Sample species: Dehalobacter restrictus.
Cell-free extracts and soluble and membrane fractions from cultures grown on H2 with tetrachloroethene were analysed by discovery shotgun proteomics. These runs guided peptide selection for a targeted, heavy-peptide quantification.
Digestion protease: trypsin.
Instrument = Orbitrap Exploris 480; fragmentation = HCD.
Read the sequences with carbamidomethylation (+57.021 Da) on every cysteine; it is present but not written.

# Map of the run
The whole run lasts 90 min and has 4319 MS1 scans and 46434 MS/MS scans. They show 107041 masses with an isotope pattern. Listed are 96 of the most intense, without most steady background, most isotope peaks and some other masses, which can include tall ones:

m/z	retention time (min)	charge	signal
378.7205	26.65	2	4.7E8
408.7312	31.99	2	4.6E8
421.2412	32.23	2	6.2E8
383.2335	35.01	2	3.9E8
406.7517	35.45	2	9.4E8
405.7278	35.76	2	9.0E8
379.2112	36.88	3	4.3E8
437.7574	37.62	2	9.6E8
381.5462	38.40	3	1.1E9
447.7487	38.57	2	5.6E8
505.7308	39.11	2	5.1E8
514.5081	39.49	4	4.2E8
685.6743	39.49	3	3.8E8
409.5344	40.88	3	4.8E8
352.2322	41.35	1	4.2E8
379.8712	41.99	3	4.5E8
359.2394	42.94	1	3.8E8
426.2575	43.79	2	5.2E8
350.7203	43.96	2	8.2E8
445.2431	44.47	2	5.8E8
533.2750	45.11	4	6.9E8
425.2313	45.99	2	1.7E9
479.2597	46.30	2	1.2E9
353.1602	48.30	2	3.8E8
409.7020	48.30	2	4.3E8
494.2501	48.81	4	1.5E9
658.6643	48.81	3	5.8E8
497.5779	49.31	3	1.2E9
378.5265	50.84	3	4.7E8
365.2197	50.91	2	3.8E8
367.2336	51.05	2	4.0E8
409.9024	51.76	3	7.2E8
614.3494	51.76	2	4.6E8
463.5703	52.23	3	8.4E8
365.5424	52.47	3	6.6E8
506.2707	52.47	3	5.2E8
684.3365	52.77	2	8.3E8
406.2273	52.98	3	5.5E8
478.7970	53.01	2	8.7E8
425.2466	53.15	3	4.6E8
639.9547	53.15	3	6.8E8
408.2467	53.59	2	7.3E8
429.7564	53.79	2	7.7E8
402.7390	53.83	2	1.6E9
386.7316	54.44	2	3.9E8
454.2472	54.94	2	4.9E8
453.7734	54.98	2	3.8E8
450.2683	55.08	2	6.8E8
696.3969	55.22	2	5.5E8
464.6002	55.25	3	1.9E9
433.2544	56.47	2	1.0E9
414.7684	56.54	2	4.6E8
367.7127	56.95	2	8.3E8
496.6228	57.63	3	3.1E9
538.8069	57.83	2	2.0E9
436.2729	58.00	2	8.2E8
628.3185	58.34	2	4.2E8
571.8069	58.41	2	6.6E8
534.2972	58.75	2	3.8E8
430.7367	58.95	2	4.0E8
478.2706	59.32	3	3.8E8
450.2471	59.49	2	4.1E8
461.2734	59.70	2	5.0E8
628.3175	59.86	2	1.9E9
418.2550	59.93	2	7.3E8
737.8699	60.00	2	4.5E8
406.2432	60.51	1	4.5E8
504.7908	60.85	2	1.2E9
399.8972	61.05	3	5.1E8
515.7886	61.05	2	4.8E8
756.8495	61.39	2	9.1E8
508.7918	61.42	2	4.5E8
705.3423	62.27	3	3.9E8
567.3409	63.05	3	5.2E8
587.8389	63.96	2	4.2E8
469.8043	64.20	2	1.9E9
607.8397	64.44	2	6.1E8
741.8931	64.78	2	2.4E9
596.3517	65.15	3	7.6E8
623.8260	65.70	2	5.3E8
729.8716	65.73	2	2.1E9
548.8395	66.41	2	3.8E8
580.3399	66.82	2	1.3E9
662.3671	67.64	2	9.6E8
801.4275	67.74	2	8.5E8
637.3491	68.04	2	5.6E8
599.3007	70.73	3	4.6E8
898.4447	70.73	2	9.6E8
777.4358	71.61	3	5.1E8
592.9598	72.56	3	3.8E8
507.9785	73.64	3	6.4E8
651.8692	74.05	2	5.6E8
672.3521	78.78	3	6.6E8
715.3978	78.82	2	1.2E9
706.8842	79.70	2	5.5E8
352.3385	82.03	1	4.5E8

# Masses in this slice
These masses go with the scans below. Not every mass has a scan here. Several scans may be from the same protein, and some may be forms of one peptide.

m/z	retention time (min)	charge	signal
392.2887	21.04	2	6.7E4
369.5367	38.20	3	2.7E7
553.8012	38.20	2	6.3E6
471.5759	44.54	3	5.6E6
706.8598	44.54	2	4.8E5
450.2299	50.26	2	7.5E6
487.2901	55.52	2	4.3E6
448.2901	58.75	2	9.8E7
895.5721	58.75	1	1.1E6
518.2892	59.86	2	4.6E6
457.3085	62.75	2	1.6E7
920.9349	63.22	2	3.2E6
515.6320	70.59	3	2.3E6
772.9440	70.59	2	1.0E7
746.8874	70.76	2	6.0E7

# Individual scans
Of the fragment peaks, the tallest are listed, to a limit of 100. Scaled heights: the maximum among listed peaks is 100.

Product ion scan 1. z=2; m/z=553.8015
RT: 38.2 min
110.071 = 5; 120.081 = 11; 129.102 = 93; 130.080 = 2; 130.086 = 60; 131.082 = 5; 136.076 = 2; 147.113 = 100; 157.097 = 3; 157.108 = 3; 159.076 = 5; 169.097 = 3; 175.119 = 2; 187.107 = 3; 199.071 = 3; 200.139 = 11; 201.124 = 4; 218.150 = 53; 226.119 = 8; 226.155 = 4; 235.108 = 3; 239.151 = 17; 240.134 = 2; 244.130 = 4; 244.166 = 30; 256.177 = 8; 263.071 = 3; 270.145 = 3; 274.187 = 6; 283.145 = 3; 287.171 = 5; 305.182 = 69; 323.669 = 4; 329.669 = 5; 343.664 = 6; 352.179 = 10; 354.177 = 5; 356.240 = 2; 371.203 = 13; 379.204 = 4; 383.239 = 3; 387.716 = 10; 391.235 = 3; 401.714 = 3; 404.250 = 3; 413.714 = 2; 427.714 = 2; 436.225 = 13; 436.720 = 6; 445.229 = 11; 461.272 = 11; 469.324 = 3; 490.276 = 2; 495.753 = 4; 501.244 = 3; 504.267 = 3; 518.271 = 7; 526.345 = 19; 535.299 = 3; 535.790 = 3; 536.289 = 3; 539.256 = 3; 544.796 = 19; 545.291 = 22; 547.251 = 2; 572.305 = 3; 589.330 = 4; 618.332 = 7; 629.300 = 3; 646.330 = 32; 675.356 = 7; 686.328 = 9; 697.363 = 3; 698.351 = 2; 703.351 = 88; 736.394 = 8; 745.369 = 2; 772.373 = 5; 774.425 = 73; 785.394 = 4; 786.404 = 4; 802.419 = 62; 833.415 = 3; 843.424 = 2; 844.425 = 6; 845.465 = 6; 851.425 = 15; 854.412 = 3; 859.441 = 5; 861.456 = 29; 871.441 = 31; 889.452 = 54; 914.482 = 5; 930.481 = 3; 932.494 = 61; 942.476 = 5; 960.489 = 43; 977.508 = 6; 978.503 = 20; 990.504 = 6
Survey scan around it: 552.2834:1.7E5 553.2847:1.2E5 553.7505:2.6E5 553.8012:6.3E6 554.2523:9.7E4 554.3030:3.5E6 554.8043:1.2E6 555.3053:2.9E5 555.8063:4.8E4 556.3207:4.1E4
Putative peptide: VRDFQGVSAK, probability 99%
From: Large ribosomal subunit protein uL5 (rplE, A0A857DH85)
Ions assigned: 147.113 [y1], 129.102 [y1-18], 703.351 [b6], 774.425 [a7], 305.182 [y3], 802.419 [b7], 932.494 [a9], 130.086 [y1-17], 889.452 [b8], 218.150 [y2], 960.489 [b9], 646.330 [b5], 871.441 [b8-18], 861.456 [a8], 545.291 [prec-17^2], 544.796 [prec-18^2], 239.151 [b2-17], 851.425 [y8], 436.225 [b8-18^2], 371.203 [b3], 445.229 [b8^2], 461.272 [y5], 200.139 [y2-18], 120.081 [F immonium], 352.179 [b6^2], 686.328 [b6-17], 256.177 [b2], 736.394 [y7], 226.119 [int(GVS-18)], 675.356 [a6], 518.271 [b4], 618.332 [a5], 990.504 [y9-17], 436.720 [b8-17^2], 343.664 [b6-17^2], 354.177 [b3-17], 287.171 [y3-18], 942.476 [b9-18], 159.076 [int(SA)], 131.082 [int(SA-28)], 589.330 [y6], 495.753 [y9-17^2], 201.124 [y2-17], 244.130 [int(GVS)], 323.669 [b5^2], 785.394 [b7-17], 404.250 [y4], 187.107 [int(VS)], 501.244 [b4-17], 629.300 [b5-17], 833.415 [y8-18], 401.714 [b7^2], 504.267 [y9^2], 169.097 [int(VS-18)], 572.305 [y6-17], 157.097 [int(GV)], 490.276 [a4]

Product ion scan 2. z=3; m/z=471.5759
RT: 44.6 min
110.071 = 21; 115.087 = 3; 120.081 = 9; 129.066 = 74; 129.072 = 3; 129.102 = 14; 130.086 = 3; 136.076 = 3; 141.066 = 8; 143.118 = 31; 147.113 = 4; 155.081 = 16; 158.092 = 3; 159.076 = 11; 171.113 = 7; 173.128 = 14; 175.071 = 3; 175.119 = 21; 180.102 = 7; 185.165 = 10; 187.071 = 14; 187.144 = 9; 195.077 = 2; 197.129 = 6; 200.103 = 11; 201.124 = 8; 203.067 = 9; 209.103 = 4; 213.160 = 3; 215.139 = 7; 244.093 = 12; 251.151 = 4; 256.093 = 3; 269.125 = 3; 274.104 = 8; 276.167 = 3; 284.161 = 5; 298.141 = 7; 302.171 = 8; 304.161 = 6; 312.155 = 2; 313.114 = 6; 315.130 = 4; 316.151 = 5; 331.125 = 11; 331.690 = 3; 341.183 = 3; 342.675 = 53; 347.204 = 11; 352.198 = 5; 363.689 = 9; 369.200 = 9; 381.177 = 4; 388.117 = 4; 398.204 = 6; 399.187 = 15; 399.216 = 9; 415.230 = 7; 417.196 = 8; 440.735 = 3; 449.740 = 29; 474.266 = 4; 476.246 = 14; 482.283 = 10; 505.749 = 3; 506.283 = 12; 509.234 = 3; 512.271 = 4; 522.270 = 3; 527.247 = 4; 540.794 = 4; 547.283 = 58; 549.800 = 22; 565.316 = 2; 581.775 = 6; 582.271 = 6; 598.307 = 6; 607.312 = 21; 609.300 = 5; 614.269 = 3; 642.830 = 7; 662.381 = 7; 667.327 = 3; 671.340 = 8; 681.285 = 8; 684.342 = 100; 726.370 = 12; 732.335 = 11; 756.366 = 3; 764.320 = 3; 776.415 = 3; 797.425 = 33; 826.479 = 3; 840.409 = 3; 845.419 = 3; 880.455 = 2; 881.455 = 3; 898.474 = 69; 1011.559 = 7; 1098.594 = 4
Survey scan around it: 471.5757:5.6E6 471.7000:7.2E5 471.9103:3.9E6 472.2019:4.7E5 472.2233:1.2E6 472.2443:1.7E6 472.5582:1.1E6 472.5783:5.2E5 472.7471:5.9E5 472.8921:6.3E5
Putative peptide: AGADSITIHAEATR, probability 99%
From: Ribulose-phosphate 3-epimerase (rpe, A0A857DIW6)
Ions assigned: 684.342 [y6], 129.066 [b2], 898.474 [y8], 547.283 [y5], 342.675 [y6^2], 797.425 [y7], 449.740 [y8^2], 549.800 [y10^2], 110.071 [H immonium], 607.312 [y11^2], 175.119 [y1], 476.246 [y4], 173.128 [int(SI-28)], 187.071 [int(AD)], 244.093 [int(GAD)], 506.283 [y9^2], 331.125 [int(GADS)], 159.076 [int(AD-28)], 347.204 [y3], 200.103 [b3], 187.144 [int(IT-28)], 203.067 [int(DS)], 399.216 [y7^2], 302.171 [int(SIT)], 417.196 [int(DSIT)], 274.104 [int(ADS)], 201.124 [int(SI)], 671.340 [y13^2], 1011.559 [y9], 298.141 [int(DSI-18)], 215.139 [int(IT)], 642.830 [y12^2], 598.307 [y11-18^2], 197.129 [int(IT-18)], 284.161 [int(SIT-18)], 316.151 [int(DSI)], 352.198 [int(TIH)], 540.794 [y10-18^2], 315.130 [b4], 251.151 [int(IH)], 1098.594 [y10], 209.103 [int(HA)], 276.167 [y2], 881.455 [y8-17], 440.735 [y8-18^2], 175.071 [int(DS-28)], 256.093 [int(ADS-18)], 158.092 [y1-17], 880.455 [y8-18]
Likely co-fragmented peptide: GLQEM(ox)NPM(ox)LGHR, charge 3, m/z 472.22; its peaks: 171.113 [b2], 369.200 [y3], 482.283 [y4], 726.370 [y6], 840.409 [y7]

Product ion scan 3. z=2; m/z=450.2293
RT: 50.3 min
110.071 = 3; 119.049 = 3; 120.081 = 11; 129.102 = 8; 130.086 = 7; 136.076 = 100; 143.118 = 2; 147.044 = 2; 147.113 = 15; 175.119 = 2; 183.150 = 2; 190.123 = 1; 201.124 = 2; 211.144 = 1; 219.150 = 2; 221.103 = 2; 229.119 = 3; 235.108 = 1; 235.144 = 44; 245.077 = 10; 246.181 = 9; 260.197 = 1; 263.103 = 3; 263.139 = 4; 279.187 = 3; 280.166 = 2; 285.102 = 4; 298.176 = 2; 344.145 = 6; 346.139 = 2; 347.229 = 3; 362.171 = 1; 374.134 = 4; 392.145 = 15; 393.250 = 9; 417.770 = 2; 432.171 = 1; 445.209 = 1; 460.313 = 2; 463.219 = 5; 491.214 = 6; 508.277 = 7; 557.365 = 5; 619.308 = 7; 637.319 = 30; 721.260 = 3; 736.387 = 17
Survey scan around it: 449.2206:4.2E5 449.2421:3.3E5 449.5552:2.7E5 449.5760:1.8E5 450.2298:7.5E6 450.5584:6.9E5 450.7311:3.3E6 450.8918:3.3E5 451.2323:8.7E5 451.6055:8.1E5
Putative peptide: YVEDFVK, probability 99%
From: Ribulose-phosphate 3-epimerase (rpe, A0A857DIW6)
Ions assigned: 136.076 [Y immonium], 235.144 [a2], 637.319 [y5], 736.387 [y6], 392.145 [int(EDF)], 147.113 [y1], 120.081 [F immonium], 245.077 [int(ED)], 246.181 [y2], 393.250 [y3], 129.102 [y1-18], 619.308 [y5-18], 508.277 [y4], 130.086 [y1-17], 344.145 [int(VED)], 491.214 [int(VEDF)], 263.139 [b2], 374.134 [int(EDF-18)], 263.103 [int(DF)], 229.119 [int(VE)], 201.124 [int(VE-28)], 235.108 [int(DF-28)], 362.171 [int(DFV)]
Likely co-fragmented peptide: M(ox)HFSSDAPLSIK, charge 3, m/z 450.22; its peaks: 260.197 [y2], 285.102 [b2], 347.229 [y3], 432.171 [b3], 460.313 [y4], 557.365 [y5], 721.260 [b6]

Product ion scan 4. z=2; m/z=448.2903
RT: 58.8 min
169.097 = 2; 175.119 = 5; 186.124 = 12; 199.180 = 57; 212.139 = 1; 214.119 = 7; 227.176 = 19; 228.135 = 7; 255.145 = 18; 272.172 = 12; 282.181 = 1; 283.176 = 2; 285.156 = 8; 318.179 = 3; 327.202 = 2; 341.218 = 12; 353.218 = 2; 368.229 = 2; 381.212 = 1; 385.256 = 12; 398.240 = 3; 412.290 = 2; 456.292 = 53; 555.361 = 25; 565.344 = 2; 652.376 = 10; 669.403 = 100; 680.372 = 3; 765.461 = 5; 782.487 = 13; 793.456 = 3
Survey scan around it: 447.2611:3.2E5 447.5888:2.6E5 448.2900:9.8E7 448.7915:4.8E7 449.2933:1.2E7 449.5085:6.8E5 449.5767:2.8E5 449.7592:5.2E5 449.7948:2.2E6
Putative peptide: LLNVALPR, probability 99%
From: Large ribosomal subunit protein uL5 (rplE, A0A857DH85)
Ions assigned: 669.403 [y6], 199.180 [a2], 456.292 [y4], 555.361 [y5], 227.176 [b2], 255.145 [y2-17], 782.487 [y7], 186.124 [int(NV-28)], 341.218 [b3], 272.172 [y2], 385.256 [y3], 652.376 [y6-17], 285.156 [int(NVA)], 214.119 [int(NV)], 228.135 [int(LN)], 175.119 [y1], 765.461 [y7-17], 398.240 [int(LNVA)], 368.229 [y3-17], 327.202 [int(LNV)], 282.181 [int(ALP)]

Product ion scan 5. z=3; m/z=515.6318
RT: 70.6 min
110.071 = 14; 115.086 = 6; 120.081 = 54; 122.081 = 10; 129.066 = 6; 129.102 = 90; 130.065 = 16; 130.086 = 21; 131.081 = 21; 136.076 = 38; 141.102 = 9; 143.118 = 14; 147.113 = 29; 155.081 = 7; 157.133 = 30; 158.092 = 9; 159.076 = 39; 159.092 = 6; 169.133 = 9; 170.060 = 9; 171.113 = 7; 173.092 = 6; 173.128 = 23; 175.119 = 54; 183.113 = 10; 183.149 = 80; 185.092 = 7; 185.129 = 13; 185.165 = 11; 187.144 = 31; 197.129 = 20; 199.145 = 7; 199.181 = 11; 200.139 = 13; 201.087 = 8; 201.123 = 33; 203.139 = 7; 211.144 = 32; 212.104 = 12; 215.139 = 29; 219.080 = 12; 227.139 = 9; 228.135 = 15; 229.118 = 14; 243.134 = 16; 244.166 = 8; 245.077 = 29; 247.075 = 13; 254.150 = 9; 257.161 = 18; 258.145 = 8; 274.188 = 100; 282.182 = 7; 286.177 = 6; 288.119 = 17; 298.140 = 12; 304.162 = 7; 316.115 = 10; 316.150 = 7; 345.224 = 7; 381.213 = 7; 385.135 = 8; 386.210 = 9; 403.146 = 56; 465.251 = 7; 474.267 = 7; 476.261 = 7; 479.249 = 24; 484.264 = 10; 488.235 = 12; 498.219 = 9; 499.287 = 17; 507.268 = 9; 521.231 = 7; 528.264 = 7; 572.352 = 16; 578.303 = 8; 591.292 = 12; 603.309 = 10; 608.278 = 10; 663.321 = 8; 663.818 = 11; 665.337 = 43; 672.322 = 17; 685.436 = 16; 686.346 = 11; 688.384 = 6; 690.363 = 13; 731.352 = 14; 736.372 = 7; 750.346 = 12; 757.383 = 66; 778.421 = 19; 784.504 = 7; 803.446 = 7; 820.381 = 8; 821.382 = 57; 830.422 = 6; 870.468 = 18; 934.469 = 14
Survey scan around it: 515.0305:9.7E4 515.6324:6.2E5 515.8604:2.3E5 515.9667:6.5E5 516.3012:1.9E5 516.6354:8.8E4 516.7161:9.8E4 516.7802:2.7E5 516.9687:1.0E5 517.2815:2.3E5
Putative peptide: ALTIAPSILSANFAR, probability 90%
From: Ribulose-phosphate 3-epimerase (rpe, A0A857DIW6)
Ions assigned: 175.119 [y1], 120.081 [F immonium], 665.337 [y6], 157.133 [a2], 778.421 [y7], 185.129 [b2], 158.092 [y1-17], 507.268 [y4], 578.303 [y5], 286.177 [b3]

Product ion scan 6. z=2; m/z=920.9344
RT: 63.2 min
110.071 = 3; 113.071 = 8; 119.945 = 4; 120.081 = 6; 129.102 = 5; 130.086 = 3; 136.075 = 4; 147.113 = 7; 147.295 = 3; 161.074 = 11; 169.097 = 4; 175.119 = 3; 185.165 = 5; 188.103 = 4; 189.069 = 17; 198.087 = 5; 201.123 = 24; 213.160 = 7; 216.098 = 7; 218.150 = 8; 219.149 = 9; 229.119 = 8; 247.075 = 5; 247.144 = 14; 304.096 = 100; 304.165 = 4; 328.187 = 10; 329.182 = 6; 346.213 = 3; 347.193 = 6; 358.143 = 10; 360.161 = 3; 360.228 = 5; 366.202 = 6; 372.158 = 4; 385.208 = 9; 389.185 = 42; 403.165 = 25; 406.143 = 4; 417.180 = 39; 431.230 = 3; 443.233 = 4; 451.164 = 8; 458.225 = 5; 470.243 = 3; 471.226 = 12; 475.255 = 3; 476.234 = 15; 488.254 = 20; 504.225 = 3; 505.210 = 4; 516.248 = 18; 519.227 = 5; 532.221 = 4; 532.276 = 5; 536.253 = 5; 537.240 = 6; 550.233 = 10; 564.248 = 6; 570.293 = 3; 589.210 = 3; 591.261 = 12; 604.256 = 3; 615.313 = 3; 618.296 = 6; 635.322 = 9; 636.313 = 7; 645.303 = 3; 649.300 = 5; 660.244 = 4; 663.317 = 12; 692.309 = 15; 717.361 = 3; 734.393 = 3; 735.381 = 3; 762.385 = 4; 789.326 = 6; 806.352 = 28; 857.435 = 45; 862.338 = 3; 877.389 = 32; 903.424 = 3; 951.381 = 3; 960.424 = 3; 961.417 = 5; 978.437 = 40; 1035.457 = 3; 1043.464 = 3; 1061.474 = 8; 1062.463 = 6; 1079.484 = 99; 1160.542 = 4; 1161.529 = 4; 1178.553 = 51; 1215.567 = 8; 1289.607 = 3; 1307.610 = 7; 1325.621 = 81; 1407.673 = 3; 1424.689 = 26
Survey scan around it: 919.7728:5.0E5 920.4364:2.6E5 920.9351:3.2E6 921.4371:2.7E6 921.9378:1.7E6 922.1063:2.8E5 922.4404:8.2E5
Putative peptide: GMDIVFVTTANTDEEAK, probability 99%
From: Large ribosomal subunit protein uL5 (rplE, A0A857DH85)
Ions assigned: 304.096 [b3], 1079.484 [y10], 1325.621 [y12], 1178.553 [y11], 389.185 [a4], 978.437 [y9], 417.180 [b4], 877.389 [y8], 806.352 [y7], 1424.689 [y13], 201.123 [y2-17], 488.254 [a5], 516.248 [b5], 189.069 [b2], 476.234 [y4], 692.309 [y6], 247.144 [int(VF)], 591.261 [y5], 663.317 [b6], 161.074 [a2], 328.187 [int(DIV)], 219.149 [int(VF-28)], 635.322 [a6], 229.119 [int(DI)], 218.150 [y2], 1061.474 [y10-18], 216.098 [int(NT)], 213.160 [int(IV)], 1307.610 [y12-18], 147.113 [y1], 120.081 [F immonium], 1062.463 [y10-17], 347.193 [y3], 329.182 [y3-18], 789.326 [y7-17], 129.102 [y1-18], 185.165 [int(IV-28)], 458.225 [y4-18], 360.228 [int(IVF)], 247.075 [int(MD)], 961.417 [y9-17], 198.087 [int(NT-18)], 1160.542 [y11-18], 188.103 [int(NT-28)], 1161.529 [y11-17], 762.385 [b7], 475.255 [int(DIVF)], 130.086 [y1-17], 346.213 [int(VFV)], 960.424 [y9-18], 1407.673 [y13-17], 645.303 [b6-18], 360.161 [int(MDI)], 734.393 [a7]

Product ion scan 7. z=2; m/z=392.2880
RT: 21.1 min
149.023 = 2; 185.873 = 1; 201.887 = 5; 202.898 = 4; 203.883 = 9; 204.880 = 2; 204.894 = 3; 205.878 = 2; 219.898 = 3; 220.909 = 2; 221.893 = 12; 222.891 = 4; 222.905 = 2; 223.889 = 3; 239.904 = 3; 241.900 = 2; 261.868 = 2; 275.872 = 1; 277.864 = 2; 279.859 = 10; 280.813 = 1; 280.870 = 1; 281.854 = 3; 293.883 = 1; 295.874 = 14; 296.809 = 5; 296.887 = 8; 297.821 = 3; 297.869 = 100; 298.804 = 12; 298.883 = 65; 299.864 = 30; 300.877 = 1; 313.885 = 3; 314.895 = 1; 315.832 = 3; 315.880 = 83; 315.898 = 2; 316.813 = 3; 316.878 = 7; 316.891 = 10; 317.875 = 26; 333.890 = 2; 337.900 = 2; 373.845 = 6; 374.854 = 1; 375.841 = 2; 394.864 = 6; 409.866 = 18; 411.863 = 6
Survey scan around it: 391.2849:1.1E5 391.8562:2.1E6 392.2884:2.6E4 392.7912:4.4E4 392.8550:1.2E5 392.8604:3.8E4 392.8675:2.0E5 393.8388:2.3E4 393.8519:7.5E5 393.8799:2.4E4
Putative peptide: not identified

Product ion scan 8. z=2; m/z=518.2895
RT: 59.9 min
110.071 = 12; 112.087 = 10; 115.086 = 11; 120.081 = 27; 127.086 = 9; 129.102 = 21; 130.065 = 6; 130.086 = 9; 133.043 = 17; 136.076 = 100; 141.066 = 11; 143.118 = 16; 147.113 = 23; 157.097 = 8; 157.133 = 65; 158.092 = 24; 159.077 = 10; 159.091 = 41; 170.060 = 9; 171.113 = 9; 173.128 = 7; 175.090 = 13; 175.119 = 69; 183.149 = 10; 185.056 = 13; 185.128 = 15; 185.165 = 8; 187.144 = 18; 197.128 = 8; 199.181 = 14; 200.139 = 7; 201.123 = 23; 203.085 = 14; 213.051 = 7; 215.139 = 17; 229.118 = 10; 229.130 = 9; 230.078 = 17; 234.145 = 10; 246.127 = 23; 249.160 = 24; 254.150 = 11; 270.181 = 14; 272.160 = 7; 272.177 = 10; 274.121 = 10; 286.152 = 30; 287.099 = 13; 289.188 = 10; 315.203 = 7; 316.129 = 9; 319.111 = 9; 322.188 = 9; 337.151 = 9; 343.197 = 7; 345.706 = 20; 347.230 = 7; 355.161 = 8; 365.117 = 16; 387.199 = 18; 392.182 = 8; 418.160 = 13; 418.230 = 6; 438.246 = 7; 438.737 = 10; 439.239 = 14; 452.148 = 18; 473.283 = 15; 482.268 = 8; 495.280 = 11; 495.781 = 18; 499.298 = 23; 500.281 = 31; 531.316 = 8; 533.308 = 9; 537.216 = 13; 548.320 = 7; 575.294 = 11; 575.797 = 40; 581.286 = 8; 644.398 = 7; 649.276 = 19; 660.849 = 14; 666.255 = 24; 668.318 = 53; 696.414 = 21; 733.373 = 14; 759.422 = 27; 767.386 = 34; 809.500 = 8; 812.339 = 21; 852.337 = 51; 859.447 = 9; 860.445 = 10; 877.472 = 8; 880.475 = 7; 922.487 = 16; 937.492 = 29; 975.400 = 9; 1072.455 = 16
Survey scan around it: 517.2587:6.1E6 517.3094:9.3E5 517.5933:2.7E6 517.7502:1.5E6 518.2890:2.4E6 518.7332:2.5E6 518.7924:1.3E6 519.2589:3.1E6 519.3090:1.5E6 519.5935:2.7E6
Putative peptide: IYDILEAAK, probability 98%
From: Ribulose-phosphate 3-epimerase (rpe, A0A857DIW6)
Ions assigned: 136.076 [Y immonium], 759.422 [y7], 249.160 [a2], 147.113 [y1], 201.123 [y2-17], 129.102 [y1-18], 922.487 [y8], 289.188 [y3], 130.086 [y1-17], 392.182 [b3], 531.316 [y5], 644.398 [y6], 272.160 [y3-17], 200.139 [y2-18], 418.230 [y4]

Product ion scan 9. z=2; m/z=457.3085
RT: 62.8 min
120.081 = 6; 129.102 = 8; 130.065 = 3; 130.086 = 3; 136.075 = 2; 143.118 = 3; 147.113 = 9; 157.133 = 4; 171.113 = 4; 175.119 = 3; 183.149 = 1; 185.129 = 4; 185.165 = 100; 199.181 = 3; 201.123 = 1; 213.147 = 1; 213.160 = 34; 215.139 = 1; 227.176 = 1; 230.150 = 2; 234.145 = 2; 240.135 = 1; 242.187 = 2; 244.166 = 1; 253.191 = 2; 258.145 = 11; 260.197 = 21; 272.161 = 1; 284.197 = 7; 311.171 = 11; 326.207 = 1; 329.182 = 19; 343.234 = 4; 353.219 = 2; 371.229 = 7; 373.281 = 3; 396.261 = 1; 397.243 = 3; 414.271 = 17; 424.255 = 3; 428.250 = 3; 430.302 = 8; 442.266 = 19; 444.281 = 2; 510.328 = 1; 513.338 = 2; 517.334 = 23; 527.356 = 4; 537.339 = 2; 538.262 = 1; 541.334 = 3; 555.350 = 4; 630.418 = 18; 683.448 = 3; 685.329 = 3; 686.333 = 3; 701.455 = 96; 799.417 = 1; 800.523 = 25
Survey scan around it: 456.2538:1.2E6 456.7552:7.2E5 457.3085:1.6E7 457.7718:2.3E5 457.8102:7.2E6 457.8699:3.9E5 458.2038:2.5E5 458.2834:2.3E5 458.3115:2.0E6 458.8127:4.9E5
Putative peptide: IVALSGILK, probability 99%
From: Ribulose-phosphate 3-epimerase (rpe, A0A857DIW6)
Ions assigned: 185.165 [a2], 701.455 [y7], 213.160 [b2], 800.523 [y8], 517.334 [y5], 260.197 [y2], 329.182 [int(ALSG)], 630.418 [y6], 258.145 [int(LSG)], 147.113 [y1], 430.302 [y4], 129.102 [y1-18], 284.197 [b3], 371.229 [int(VALS)], 171.113 [int(VA)], 157.133 [int(AL-28)], 185.129 [int(AL)], 130.086 [y1-17], 373.281 [y3], 541.334 [b6], 143.118 [int(VA-28)], 199.181 [int(IL-28)], 683.448 [y7-18], 242.187 [y2-18], 513.338 [a6], 227.176 [int(IL)], 240.135 [int(LSG-18)], 272.161 [int(ALS)], 201.123 [int(LS)]

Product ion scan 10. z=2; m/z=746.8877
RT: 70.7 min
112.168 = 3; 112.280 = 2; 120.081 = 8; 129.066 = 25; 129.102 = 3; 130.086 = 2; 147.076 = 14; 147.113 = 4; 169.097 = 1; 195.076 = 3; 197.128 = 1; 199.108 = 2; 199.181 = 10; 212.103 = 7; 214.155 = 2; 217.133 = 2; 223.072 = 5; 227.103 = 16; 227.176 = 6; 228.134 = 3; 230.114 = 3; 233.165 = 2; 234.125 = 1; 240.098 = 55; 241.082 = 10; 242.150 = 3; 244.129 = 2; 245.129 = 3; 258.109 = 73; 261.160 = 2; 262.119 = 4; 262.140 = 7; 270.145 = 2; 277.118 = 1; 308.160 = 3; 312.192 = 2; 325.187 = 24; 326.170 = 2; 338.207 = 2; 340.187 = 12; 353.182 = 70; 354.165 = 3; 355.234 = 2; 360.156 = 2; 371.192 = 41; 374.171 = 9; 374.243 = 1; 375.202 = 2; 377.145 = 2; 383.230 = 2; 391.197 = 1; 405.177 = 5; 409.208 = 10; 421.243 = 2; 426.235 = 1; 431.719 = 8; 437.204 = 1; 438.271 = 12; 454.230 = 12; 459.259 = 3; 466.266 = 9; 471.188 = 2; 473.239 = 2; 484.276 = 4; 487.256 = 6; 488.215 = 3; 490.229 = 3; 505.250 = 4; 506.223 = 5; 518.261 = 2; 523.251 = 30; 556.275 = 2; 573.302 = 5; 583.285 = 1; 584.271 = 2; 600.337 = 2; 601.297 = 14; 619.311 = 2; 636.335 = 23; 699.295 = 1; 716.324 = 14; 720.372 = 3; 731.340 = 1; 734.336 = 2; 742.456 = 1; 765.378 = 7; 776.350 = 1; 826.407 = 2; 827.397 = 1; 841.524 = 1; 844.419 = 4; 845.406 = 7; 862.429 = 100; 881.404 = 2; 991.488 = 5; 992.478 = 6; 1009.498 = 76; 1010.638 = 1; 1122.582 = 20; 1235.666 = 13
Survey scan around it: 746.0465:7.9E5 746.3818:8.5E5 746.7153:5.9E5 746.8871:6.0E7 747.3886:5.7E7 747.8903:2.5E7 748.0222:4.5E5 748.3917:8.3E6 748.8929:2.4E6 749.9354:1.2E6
Putative peptide: EQLIFPEINFDK, probability 99%
From: Large ribosomal subunit protein uL5 (rplE, A0A857DH85)
Ions assigned: 862.429 [y7], 1009.498 [y8], 258.109 [b2], 353.182 [b3-18], 240.098 [b2-18], 371.192 [b3], 523.251 [y4], 636.335 [y5], 1122.582 [y9], 227.103 [int(PE)], 601.297 [int(PEINF)], 716.324 [int(PEINFD)], 1235.666 [y10], 340.187 [int(PEI)], 454.230 [int(PEIN)], 409.208 [y3], 199.181 [int(LI-28)], 241.082 [b2-17], 466.266 [b4-18], 374.171 [int(FPE)], 431.719 [y7^2], 120.081 [F immonium], 765.378 [y6], 262.140 [y2], 845.406 [y7-17], 227.176 [int(LI)], 992.478 [y8-17], 487.256 [int(IFPE)], 506.223 [y4-17], 991.488 [y8-18], 844.419 [y7-18], 484.276 [b4], 262.119 [int(NF)], 505.250 [y8^2], 147.113 [y1], 242.150 [int(QL)], 228.134 [int(IN)], 230.114 [a2], 129.102 [y1-18], 490.229 [int(INFD)], 245.129 [int(FP)], 354.165 [b3-17], 233.165 [int(IF-28)], 377.145 [int(NFD)], 619.311 [y5-17], 261.160 [int(IF)], 244.129 [y2-18], 217.133 [int(FP-28)], 199.108 [int(PE-28)], 130.086 [y1-17], 355.234 [int(QLI)], 375.202 [int(INF)], 214.155 [int(QL-28)], 234.125 [int(NF-28)], 374.243 [int(LIF)], 391.197 [y3-18]

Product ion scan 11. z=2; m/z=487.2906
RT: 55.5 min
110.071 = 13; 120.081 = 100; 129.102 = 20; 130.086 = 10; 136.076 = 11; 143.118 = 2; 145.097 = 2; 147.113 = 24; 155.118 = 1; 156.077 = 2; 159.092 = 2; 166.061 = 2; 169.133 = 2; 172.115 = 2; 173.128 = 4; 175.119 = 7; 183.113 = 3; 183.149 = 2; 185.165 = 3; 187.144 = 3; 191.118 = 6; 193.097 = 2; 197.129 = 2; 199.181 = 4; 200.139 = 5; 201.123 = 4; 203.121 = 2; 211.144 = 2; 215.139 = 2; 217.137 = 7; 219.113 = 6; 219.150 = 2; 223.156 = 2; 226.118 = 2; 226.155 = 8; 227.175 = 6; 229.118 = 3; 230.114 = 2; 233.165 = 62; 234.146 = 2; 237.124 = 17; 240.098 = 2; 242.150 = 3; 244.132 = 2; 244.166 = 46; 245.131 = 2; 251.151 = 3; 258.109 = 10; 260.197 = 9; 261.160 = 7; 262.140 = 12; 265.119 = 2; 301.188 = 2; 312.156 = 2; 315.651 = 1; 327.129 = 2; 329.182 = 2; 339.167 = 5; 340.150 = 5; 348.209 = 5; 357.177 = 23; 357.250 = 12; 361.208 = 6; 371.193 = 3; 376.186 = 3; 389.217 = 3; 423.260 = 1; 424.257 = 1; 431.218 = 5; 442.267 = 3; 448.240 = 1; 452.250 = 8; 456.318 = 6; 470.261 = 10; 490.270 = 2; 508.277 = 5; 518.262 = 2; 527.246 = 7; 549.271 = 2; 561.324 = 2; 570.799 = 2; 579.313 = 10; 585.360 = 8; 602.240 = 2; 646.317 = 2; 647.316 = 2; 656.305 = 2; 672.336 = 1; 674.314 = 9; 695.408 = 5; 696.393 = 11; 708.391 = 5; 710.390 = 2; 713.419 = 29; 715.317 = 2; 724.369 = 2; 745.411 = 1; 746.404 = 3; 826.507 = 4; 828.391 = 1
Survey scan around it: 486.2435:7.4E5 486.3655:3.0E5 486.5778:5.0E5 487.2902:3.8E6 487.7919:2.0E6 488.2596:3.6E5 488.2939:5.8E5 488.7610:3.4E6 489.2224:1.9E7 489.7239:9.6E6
Putative peptide: FIQEVLPK, probability 99%
From: Ribulose-phosphate 3-epimerase (rpe, A0A857DIW6)
Ions assigned: 120.081 [F immonium], 233.165 [a2], 244.166 [y2], 713.419 [y6], 147.113 [y1], 357.177 [int(QEV)], 129.102 [y1-18], 357.250 [y3], 696.393 [y6-17], 130.086 [y1-17], 470.261 [int(IQEV)], 258.109 [int(QE)], 585.360 [y5], 226.155 [y2-18], 261.160 [b2], 456.318 [y4], 348.209 [y6-18^2], 695.408 [y6-18], 339.167 [int(QEV-18)], 201.123 [int(EV-28)], 826.507 [y7], 242.150 [int(IQ)], 229.118 [int(EV)], 371.193 [int(IQE)], 389.217 [b3], 230.114 [int(QE-28)], 183.149 [int(LP-28)], 518.262 [b4], 211.144 [int(LP)], 240.098 [int(QE-18)]

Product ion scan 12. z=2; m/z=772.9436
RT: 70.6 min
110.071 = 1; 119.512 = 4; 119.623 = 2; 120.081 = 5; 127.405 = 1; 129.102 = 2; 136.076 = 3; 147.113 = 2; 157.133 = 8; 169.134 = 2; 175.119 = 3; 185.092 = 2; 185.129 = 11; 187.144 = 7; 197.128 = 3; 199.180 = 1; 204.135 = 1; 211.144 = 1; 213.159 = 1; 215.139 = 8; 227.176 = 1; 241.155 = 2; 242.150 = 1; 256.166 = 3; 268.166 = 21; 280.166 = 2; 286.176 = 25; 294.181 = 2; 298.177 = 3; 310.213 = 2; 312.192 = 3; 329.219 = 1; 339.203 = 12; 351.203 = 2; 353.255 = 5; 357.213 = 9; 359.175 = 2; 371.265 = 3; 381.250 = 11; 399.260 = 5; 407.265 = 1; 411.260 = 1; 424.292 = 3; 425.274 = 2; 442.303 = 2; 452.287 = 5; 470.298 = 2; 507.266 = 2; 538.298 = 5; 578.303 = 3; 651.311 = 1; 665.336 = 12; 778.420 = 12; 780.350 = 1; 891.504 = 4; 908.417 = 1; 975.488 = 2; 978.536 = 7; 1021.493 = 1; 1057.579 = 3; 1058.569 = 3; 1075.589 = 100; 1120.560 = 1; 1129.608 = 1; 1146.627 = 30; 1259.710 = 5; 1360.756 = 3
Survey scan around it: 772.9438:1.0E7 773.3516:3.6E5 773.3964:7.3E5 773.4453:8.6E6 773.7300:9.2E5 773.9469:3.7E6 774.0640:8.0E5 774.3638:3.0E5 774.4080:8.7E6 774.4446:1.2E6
The same neutral mass as scan 5, at another charge and at about the same time. Recurring here: scan 5's b2, b3, y1, y4, y5, y6 and y7.
Putative peptide: ALTIAPSILSANFAR, probability 99%
From: Ribulose-phosphate 3-epimerase (rpe, A0A857DIW6)
Ions assigned: 1075.589 [y10], 1146.627 [y11], 286.176 [b3], 268.166 [b3-18], 778.420 [y7], 665.336 [y6], 185.129 [b2], 381.250 [b4-18], 215.139 [int(LT)], 157.133 [a2], 978.536 [y9], 187.144 [int(LT-28)], 1259.710 [y12], 538.298 [y10^2], 399.260 [b4], 120.081 [F immonium], 452.287 [b5-18], 891.504 [y8], 1058.569 [y10-17], 175.119 [y1], 1360.756 [y13], 371.265 [a4], 578.303 [y5], 298.177 [int(PSI)], 197.128 [int(LT-18)], 1057.579 [y10-18], 185.092 [int(PS)], 470.298 [b5], 442.303 [a5], 280.166 [int(PSI-18)], 507.266 [y4], 411.260 [int(PSIL)], 199.180 [int(IL-28)], 227.176 [int(IL)], 1129.608 [y11-17]
Likely co-fragmented peptide: VMQVIEEAGGAIVLQESCSGIK, charge 3, m/z 773.40; its peaks: 147.113 [y1], 359.175 [b3], 651.311 [y6], 780.350 [y7], 908.417 [y8], 1021.493 [y9], 1120.560 [y10]

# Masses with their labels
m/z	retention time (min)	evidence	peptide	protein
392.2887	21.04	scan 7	unknown	-
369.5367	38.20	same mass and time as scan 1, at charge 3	VRDFQGVSAK	rplE
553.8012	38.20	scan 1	VRDFQGVSAK	rplE
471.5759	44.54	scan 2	AGADSITIHAEATR	rpe
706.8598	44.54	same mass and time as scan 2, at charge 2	AGADSITIHAEATR	rpe
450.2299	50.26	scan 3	YVEDFVK	rpe
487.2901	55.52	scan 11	FIQEVLPK	rpe
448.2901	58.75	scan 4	LLNVALPR	rplE
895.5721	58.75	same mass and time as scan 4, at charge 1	LLNVALPR	rplE
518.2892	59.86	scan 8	IYDILEAAK	rpe
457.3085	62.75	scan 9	IVALSGILK	rpe
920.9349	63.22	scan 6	GMDIVFVTTANTDEEAK	rplE
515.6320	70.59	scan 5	ALTIAPSILSANFAR	rpe
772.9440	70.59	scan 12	ALTIAPSILSANFAR	rpe
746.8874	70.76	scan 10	EQLIFPEINFDK	rplE

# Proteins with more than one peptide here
- Scans 1, 4, 6 and 10: 4 peptides of Large ribosomal subunit protein uL5 (rplE, A0A857DH85). These scans cover residues 103-120, 134-145 and 151-167 of its 179 residues.
- Scans 2, 3, 5, 8, 9, 11 and 12: 6 peptides of Ribulose-phosphate 3-epimerase (rpe, A0A857DIW6). These scans cover residues 2-16, 75-95, 148-164 and 210-218 of its 234 residues.